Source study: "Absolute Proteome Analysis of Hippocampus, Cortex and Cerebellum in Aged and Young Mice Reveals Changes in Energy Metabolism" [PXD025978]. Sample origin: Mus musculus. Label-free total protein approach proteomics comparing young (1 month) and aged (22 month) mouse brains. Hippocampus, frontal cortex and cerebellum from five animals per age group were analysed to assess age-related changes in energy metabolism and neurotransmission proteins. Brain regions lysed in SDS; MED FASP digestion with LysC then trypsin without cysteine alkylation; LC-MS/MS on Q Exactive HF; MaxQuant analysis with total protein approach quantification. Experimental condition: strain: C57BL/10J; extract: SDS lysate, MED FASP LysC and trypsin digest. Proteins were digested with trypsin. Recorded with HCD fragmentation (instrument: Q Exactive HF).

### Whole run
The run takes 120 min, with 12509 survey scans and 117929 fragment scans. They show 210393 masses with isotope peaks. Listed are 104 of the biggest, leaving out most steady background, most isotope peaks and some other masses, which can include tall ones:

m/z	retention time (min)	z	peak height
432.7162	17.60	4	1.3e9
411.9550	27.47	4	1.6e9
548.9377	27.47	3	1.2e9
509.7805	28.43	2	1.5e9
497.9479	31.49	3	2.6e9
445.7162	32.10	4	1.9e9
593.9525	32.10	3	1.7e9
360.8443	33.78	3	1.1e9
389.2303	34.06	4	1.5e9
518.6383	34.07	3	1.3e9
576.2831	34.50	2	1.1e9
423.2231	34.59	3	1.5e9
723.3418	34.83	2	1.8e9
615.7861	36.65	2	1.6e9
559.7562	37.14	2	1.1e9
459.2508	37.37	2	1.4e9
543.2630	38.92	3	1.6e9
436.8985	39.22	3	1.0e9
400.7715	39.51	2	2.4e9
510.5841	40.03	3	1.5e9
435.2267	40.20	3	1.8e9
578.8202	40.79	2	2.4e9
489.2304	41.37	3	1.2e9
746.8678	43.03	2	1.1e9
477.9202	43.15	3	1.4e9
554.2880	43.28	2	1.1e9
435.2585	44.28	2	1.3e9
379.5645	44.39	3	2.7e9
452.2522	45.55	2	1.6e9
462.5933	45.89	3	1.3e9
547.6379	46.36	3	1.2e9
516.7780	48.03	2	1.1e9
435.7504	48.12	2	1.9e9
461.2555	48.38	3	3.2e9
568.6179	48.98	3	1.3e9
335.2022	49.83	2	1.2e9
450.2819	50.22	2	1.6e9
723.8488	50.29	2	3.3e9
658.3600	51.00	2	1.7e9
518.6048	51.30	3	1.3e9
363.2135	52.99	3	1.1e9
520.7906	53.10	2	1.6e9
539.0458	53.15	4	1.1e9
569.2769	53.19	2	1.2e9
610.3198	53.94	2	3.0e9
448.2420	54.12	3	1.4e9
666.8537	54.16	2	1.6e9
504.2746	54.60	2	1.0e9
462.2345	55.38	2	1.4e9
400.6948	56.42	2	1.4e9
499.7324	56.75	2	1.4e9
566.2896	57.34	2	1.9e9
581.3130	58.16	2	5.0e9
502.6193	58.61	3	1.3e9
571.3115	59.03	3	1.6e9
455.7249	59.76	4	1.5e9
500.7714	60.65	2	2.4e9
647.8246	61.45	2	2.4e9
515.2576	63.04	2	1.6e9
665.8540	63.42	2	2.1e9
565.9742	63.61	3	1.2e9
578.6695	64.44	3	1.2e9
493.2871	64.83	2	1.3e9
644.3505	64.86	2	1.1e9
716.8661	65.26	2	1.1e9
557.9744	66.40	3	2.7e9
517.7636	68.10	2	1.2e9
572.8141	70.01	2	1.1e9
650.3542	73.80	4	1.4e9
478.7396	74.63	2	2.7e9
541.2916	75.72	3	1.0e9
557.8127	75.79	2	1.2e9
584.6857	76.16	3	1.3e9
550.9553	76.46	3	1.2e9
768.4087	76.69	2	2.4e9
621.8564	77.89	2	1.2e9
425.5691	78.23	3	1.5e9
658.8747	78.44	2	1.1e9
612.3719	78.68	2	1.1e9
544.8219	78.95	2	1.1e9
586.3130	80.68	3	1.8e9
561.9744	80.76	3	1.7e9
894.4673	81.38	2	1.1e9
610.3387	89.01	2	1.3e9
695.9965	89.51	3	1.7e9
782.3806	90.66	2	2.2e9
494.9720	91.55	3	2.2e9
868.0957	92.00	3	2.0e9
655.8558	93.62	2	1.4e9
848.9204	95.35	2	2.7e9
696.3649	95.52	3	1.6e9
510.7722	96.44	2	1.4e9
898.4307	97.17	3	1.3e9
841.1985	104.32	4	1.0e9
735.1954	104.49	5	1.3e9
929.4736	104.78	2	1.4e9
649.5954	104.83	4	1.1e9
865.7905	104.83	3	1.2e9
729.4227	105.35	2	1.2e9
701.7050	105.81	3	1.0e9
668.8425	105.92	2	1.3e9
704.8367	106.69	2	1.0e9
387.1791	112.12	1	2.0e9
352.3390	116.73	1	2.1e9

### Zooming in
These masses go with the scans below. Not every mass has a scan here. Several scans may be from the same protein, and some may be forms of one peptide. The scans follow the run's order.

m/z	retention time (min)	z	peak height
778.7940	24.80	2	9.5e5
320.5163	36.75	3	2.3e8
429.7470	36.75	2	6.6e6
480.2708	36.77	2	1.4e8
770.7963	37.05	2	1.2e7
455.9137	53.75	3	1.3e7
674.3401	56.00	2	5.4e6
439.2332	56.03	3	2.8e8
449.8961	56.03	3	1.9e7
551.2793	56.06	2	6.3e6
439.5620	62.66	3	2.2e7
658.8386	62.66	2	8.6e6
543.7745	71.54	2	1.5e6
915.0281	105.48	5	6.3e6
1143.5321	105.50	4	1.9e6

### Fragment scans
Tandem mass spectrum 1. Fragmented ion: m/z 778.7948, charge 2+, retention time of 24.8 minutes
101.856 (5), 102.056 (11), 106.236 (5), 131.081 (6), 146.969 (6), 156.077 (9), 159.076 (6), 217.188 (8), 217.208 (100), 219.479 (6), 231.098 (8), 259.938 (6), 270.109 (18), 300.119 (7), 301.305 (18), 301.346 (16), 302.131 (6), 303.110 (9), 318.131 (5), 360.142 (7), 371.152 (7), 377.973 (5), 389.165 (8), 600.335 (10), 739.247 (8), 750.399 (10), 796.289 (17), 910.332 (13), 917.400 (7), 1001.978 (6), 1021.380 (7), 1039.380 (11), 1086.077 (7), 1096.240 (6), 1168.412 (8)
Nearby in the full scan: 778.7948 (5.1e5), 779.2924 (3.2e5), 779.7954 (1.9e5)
Putative peptide: ASETEENGSDSFM(+15.99)H
Posterior probability: 98%
Not ruled out: none
Protein: Dynamin-1 (Dnm1, P39053)
Fragment assignments: 102.056 = immonium E, 131.081 = a2, 156.077 = y1, 159.076 = b2, 270.109 = b3-H2O, 303.110 = y2, 371.152 = b4-H2O, 389.165 = b4, 796.289 = y7, 910.332 = y8, 1039.380 = y9, 1168.412 = y10

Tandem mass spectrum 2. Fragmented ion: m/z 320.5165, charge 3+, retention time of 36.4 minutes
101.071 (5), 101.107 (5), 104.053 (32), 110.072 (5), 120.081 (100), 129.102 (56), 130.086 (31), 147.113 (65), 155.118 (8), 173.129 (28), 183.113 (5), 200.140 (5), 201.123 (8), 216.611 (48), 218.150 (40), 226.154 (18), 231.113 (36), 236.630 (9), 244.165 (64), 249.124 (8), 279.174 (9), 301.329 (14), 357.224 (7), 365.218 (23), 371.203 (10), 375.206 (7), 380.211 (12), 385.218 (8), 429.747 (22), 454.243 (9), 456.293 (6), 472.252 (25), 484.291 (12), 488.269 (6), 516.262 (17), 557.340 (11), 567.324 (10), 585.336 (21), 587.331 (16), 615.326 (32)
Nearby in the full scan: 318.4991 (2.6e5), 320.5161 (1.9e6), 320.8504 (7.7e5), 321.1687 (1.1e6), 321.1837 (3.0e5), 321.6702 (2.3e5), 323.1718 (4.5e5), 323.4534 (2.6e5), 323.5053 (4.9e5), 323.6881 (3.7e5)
Putative peptide: TVRDLMPK
Posterior probability: 90%
Not ruled out: SIRDLMPK 10%
The fragments do not clearly separate these candidates.
Protein: Dynamin-1 (Dnm1, P39053)
Fragment assignments (best match): 101.107 = immonium K, 104.053 = immonium M, 129.102 = y1-H2O, 130.086 = y1-NH3, 147.113 = y1, 173.129 = a2, 183.113 = b2-H2O, 201.123 = b2, 226.154 = y2-H2O, 236.630 = b4 2+, 244.165 = y2, 357.224 = b3, 371.203 = VRD internal, 375.206 = y3, 380.211 = y6 2+, 385.218 = RDL internal, 429.747 = y7 2+, 454.243 = b4-H2O, 472.252 = b4, 484.291 = VRDL internal, 516.262 = RDLM internal, 557.340 = a5, 567.324 = b5-H2O, 585.336 = b5

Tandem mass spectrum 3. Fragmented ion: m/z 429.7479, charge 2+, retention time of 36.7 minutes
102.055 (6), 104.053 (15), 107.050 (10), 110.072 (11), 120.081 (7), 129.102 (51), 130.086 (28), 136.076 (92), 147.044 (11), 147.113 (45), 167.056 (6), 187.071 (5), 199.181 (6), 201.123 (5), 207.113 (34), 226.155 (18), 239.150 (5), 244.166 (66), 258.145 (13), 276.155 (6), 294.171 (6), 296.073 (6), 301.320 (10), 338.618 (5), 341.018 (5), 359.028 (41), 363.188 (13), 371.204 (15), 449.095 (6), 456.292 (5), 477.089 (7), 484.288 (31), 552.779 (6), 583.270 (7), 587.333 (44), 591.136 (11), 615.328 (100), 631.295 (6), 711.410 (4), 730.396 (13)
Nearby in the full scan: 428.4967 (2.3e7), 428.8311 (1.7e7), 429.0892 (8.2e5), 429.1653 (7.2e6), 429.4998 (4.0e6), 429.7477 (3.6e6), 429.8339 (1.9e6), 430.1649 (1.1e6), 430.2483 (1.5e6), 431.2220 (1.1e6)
Compared with scan 2, this peptide measures about 101.05 Da lighter. The two peak together, so the shorter may have broken off the longer in the ion source. Shared peaks include scan 2's y1 and y2. Moved by the same mass: scan 2's b4 to 371.204 (b3 here), b5 to 484.288 (b4 here).
Putative peptide: VRDLMPK
Posterior probability: 98%
Not ruled out: none
Protein: Dynamin-1 (Dnm1, P39053)
Fragment assignments: 104.053 = immonium M, 129.102 = y1-H2O, 130.086 = y1-NH3, 147.113 = y1, 226.155 = y2-H2O, 239.150 = b2-NH3, 244.166 = y2, 371.204 = b3, 456.292 = a4, 484.288 = b4, 587.333 = a5, 615.328 = b5

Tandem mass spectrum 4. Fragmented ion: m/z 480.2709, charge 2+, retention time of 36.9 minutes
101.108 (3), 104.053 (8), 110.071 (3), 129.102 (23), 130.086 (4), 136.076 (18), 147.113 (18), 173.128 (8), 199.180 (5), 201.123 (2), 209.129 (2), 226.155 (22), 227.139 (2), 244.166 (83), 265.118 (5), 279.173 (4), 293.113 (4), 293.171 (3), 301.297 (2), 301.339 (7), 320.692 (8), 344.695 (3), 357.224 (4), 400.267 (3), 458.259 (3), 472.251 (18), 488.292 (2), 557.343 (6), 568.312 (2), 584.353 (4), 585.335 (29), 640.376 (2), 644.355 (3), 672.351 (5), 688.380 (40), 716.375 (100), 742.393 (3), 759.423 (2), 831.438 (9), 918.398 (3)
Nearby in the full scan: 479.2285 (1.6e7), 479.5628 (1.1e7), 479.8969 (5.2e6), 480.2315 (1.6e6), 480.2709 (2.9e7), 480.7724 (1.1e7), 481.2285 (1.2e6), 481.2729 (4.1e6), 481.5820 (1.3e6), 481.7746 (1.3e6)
Putative peptide: SIRDLMPK
Posterior probability: 45%
Not ruled out: TVRDLMPK 40%
The fragments do not clearly separate these candidates.
Fragment assignments (best match): 101.108 = immonium K, 104.053 = immonium M, 129.102 = y1-H2O, 130.086 = y1-NH3, 147.113 = y1, 173.128 = a2, 201.123 = b2, 226.155 = y2-H2O, 227.139 = y2-NH3, 244.166 = y2, 293.171 = b5 2+, 357.224 = b3, 472.251 = b4, 488.292 = y4, 557.343 = a5, 568.312 = b5-NH3, 585.335 = b5, 688.380 = a6, 716.375 = b6, 742.393 = y6-NH3, 759.423 = y6

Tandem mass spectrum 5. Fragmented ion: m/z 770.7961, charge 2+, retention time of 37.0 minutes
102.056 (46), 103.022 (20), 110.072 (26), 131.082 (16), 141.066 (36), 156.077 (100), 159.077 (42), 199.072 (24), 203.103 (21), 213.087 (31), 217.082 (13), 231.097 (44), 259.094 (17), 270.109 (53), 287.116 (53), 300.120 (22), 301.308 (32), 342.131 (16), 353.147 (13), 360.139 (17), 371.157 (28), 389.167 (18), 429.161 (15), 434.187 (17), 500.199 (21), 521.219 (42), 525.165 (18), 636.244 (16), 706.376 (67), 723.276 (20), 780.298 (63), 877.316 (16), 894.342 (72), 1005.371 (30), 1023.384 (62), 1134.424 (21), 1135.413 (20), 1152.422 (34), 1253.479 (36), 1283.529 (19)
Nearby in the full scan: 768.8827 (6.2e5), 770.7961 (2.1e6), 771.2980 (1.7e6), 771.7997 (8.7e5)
Against scan 1, the neutral mass is about 16.00 Da lighter. The peaks in common include that scan's b2, b4 and y1. Moved by the same mass: that scan's y2 to 287.116, y7 to 780.298, y8 to 894.342, y9 to 1023.384, y10 to 1152.422.
Putative peptide: ASETEENGSDSFMH
Posterior probability: 99%
Not ruled out: none
Protein: Dynamin-1 (Dnm1, P39053)
Fragment assignments: 102.056 = immonium E, 110.072 = immonium H, 131.082 = a2, 141.066 = b2-H2O, 156.077 = y1, 159.077 = b2, 199.072 = SE-H2O internal, 203.103 = ET-CO internal, 213.087 = ET-H2O internal, 217.082 = SE internal, 231.097 = ET internal, 259.094 = EE internal, 270.109 = b3-H2O, 287.116 = y2, 342.131 = ETE-H2O internal, 360.139 = ETE internal, 371.157 = b4-H2O, 389.167 = b4, 434.187 = y3, 500.199 = b5-H2O, 521.219 = y4, 636.244 = y5, 723.276 = y6, 780.298 = y7, 877.316 = y8-NH3, 894.342 = y8, 1005.371 = y9-H2O, 1023.384 = y9, 1134.424 = y10-H2O, 1152.422 = y10, 1253.479 = y11

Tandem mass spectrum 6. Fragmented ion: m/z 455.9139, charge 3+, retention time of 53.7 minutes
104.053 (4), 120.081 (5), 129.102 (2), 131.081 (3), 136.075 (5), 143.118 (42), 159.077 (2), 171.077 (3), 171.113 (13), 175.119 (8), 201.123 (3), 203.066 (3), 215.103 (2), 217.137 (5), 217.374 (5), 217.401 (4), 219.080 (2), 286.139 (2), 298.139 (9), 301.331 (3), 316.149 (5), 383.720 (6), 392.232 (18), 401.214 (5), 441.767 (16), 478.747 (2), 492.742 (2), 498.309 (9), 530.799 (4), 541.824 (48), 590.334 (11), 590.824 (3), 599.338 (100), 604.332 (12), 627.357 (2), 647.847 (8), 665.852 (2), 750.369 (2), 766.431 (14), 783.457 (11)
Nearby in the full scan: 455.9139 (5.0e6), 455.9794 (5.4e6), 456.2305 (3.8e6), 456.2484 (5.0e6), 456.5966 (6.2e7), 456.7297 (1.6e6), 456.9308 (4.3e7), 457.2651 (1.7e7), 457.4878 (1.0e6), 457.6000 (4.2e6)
Putative peptide: ASFLRAGVYPER
Posterior probability: 90%
Not ruled out: none
Protein: Dynamin-1 (Dnm1, P39053)
Fragment assignments: 120.081 = immonium F, 131.081 = a2, 136.075 = immonium Y, 159.077 = b2, 175.119 = y1, 401.214 = y3, 530.799 = y9 2+, 604.332 = y10 2+, 647.847 = y11 2+

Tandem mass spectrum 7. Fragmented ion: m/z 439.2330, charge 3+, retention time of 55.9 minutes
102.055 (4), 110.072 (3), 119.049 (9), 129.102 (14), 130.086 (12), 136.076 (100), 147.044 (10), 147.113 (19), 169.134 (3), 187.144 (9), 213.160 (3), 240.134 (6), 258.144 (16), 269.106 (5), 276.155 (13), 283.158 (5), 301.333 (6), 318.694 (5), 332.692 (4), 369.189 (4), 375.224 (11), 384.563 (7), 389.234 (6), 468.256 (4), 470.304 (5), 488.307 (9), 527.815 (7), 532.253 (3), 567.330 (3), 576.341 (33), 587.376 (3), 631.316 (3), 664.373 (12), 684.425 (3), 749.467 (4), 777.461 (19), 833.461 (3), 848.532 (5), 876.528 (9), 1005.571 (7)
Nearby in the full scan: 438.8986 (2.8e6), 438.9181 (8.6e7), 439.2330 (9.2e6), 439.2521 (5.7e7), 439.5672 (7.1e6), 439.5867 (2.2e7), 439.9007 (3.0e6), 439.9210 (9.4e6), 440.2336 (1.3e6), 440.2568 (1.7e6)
Putative peptide: TIMHLMINNTK
Posterior probability: 60%
Not ruled out: none
Protein: Dynamin-1 (Dnm1, P39053) (or a close relative), if the peptide is right
Fragment assignments: 110.072 = immonium H, 129.102 = y1-H2O, 130.086 = y1-NH3, 147.113 = y1, 187.144 = a2, 833.461 = y7

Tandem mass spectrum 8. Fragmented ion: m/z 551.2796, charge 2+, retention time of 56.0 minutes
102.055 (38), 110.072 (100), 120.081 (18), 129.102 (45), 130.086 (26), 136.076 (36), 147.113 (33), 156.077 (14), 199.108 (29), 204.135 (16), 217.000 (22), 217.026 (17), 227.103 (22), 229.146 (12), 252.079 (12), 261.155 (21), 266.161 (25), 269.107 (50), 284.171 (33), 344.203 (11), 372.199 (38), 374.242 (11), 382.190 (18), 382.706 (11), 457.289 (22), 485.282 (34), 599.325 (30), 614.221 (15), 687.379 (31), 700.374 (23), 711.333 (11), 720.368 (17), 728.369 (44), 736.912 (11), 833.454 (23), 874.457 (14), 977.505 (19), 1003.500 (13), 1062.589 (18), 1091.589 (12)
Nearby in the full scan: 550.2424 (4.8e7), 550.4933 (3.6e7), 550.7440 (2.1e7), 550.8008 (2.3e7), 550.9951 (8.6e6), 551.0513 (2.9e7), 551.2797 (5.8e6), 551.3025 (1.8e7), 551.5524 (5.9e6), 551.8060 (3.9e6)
Putative peptide: MHLMINNTK
Posterior probability: 65%
Not ruled out: none
Protein: Dynamin-1 (Dnm1, P39053) (or a close relative), if the peptide is right
Fragment assignments: 110.072 = immonium H, 129.102 = y1-H2O, 130.086 = y1-NH3, 147.113 = y1, 269.107 = b2, 382.190 = b3, 720.368 = y6, 833.454 = y7

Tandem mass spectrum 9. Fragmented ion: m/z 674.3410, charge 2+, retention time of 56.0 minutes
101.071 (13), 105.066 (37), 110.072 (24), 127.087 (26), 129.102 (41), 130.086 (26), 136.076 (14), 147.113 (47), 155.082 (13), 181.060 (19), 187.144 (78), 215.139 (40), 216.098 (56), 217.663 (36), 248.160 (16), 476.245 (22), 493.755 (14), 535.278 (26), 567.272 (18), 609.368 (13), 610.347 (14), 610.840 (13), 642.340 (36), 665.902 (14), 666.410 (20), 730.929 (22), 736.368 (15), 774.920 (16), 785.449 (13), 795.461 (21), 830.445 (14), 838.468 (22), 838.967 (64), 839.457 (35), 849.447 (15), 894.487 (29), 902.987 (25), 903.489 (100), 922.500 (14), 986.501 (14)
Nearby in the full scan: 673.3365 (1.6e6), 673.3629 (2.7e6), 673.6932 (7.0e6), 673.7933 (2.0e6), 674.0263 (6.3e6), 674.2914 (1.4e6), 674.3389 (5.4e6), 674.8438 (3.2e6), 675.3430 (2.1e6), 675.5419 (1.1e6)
Putative peptide: TIM(+15.99)HLM(+15.99)INNTK
Posterior probability: 99%
Not ruled out: none
Protein: Dynamin-1 (Dnm1, P39053) (or a close relative)
Fragment assignments: 110.072 = immonium H, 129.102 = y1-H2O, 130.086 = y1-NH3, 147.113 = y1, 187.144 = a2, 215.139 = b2, 248.160 = y2, 476.245 = y4, 493.755 = y8 2+, 535.278 = y9-CH4SO 2+, 567.272 = y9 2+, 642.340 = p-CH4SO 2+, 736.368 = y6, 785.449 = y7-CH4SO, 849.447 = y7, 986.501 = y8

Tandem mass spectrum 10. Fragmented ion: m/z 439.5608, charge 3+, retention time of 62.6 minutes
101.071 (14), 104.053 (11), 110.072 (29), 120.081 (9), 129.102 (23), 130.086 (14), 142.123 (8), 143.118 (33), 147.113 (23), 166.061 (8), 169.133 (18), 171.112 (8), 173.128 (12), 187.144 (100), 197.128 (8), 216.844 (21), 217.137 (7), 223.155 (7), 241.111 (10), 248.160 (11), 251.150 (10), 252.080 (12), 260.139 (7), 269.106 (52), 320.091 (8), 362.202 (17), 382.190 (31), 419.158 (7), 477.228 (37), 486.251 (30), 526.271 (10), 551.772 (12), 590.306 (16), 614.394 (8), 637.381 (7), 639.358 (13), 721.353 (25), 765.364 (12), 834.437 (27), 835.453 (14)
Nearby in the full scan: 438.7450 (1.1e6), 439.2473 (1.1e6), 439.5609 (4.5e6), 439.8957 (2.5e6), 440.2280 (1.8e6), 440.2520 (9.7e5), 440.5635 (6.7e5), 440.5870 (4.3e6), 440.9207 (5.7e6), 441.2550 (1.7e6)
Compared with scan 9, this peptide measures about 31.01 Da lighter. Recurring here: that scan's y1 and y2. Shifted by that mass, divided by the ion's charge: that scan's y9 2+ to 551.772.
Putative peptide: TIMHLMIN(+0.98)NTK
Posterior probability: 95%
Not ruled out: none
Protein: Dynamin-1 (Dnm1, P39053) (or a close relative)
Fragment assignments: 104.053 = immonium M, 110.072 = immonium H, 129.102 = y1-H2O, 130.086 = y1-NH3, 147.113 = y1, 187.144 = a2, 197.128 = b2-H2O, 223.155 = HL-CO internal, 241.111 = MH-CO internal, 248.160 = y2, 251.150 = HL internal, 269.106 = MH internal, 362.202 = y3, 382.190 = IMH internal, 477.228 = y4, 486.251 = y8 2+, 551.772 = y9 2+, 721.353 = y6, 834.437 = y7

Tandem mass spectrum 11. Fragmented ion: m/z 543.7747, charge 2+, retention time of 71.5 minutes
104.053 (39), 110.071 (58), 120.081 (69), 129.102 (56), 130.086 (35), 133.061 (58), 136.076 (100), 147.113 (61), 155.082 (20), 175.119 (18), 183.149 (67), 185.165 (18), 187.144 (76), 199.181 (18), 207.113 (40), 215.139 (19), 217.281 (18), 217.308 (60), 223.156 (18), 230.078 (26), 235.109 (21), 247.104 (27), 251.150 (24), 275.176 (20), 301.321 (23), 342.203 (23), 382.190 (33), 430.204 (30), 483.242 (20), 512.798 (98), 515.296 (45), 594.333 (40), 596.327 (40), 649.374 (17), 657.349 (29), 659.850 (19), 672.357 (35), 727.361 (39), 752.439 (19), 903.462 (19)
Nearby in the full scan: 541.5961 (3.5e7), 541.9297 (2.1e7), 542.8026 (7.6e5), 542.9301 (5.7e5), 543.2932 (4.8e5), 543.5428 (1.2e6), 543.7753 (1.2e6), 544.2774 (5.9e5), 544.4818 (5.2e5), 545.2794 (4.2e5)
Putative peptide: TIMHLMINN
Posterior probability: 99%
Not ruled out: none
Protein: Dynamin-1 (Dnm1, P39053) (or a close relative)
Fragment assignments: 104.053 = immonium M, 110.071 = immonium H, 133.061 = y1, 187.144 = a2, 215.139 = b2, 230.078 = y2-NH3, 247.104 = y2, 382.190 = IMH internal, 483.242 = b4, 596.327 = b5, 727.361 = b6

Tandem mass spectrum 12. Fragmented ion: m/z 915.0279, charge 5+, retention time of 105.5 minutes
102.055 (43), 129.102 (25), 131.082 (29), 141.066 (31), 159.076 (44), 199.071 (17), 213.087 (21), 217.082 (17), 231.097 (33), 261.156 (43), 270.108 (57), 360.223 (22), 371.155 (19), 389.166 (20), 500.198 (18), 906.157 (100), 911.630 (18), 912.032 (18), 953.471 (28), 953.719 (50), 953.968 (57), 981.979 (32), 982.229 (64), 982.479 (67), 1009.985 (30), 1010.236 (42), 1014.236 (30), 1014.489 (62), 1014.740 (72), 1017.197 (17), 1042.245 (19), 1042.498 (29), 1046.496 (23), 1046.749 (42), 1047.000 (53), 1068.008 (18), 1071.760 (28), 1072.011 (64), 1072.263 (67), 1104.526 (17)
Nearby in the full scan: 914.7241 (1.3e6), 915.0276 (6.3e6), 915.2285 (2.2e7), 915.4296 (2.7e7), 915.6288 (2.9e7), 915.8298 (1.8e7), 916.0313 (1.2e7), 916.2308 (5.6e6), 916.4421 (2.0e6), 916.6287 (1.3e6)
Putative peptide: ASETEENGSDSFMHSMDPQLERQVETIRNLVDSYMAIVNK
Posterior probability: 60%
Not ruled out: none
Protein: Dynamin-1 (Dnm1, P39053), if the peptide is right
Fragment assignments: 102.055 = immonium E, 129.102 = y1-H2O, 131.082 = y2 2+, 141.066 = b2-H2O, 159.076 = b2, 261.156 = y2, 270.108 = b3-H2O, 360.223 = y3, 371.155 = b4-H2O, 389.166 = b4, 500.198 = b5-H2O, 906.157 = y23 3+, 911.630 = p-NH3 5+

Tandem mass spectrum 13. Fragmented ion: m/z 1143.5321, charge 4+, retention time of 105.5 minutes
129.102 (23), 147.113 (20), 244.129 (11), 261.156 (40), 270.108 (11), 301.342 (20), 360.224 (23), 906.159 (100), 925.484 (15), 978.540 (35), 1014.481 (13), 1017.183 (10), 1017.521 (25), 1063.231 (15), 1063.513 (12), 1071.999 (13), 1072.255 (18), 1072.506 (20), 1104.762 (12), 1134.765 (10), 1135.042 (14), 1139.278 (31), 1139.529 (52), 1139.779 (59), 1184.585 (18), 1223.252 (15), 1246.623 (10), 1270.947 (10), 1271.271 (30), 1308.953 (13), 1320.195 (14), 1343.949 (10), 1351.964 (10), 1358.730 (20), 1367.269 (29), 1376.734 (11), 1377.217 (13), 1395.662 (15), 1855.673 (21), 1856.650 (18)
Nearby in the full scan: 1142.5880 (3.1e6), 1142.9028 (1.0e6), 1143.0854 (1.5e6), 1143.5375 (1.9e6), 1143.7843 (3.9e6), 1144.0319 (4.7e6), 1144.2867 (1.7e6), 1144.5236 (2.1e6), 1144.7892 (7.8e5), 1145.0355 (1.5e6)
Putative peptide: ASETEENGSDSFMHSMDPQLERQVETIRNLVDSYMAIVNK
Posterior probability: 90%
Not ruled out: none
Protein: Dynamin-1 (Dnm1, P39053)
Fragment assignments: 129.102 = y1-H2O, 147.113 = y1, 244.129 = y2-NH3, 261.156 = y2, 270.108 = b3-H2O, 360.224 = y3, 906.159 = y23 3+, 925.484 = y8, 1017.183 = y26 3+, 1017.521 = y26 3+ 13C, 1139.278 = p-NH3 4+, 1139.529 = p-NH3 4+ 13C, 1139.779 = p-NH3 4+ 13C2, 1184.585 = y30 3+, 1270.947 = y33 3+, 1271.271 = y33 3+ 13C, 1308.953 = y34 3+, 1351.964 = y35 3+, 1358.730 = y23 2+, 1855.673 = b17

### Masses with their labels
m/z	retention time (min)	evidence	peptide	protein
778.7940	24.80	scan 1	ASETEENGSDSFM(+15.99)H	Dnm1
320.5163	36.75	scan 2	TVRDLMPK	Dnm1
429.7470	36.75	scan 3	VRDLMPK	Dnm1
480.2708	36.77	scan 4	SIRDLMPK (only a guess)	-
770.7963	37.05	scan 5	ASETEENGSDSFMH	Dnm1
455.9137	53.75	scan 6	ASFLRAGVYPER	Dnm1
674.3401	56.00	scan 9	TIM(+15.99)HLM(+15.99)INNTK	Dnm1 (or a close relative)
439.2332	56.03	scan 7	TIMHLMINNTK (uncertain)	Dnm1 (or a close relative), if the peptide is right
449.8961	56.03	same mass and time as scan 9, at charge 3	TIM(+15.99)HLM(+15.99)INNTK	Dnm1 (or a close relative)
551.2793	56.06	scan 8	MHLMINNTK (uncertain)	Dnm1 (or a close relative), if the peptide is right
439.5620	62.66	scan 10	TIMHLMIN(+0.98)NTK	Dnm1 (or a close relative)
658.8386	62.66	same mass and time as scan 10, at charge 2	TIMHLMIN(+0.98)NTK	Dnm1 (or a close relative)
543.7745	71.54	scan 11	TIMHLMINN	Dnm1 (or a close relative)
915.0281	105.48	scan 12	ASETEENGSDSFMHSMDPQLERQVETIRNLVDSYMAIVNK (uncertain)	Dnm1, if the peptide is right
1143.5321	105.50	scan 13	ASETEENGSDSFMHSMDPQLERQVETIRNLVDSYMAIVNK	Dnm1

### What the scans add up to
- Scans 1, 2, 3, 5, 6, 9, 10, 11 and 13: 7 peptides of Dynamin-1 (Dnm1, P39053). These scans cover residues 618-629 and 636-694 of its 867 residues. 2 of the peptides could also come from a close relative. Scans 7, 8 and 12 may belong here too.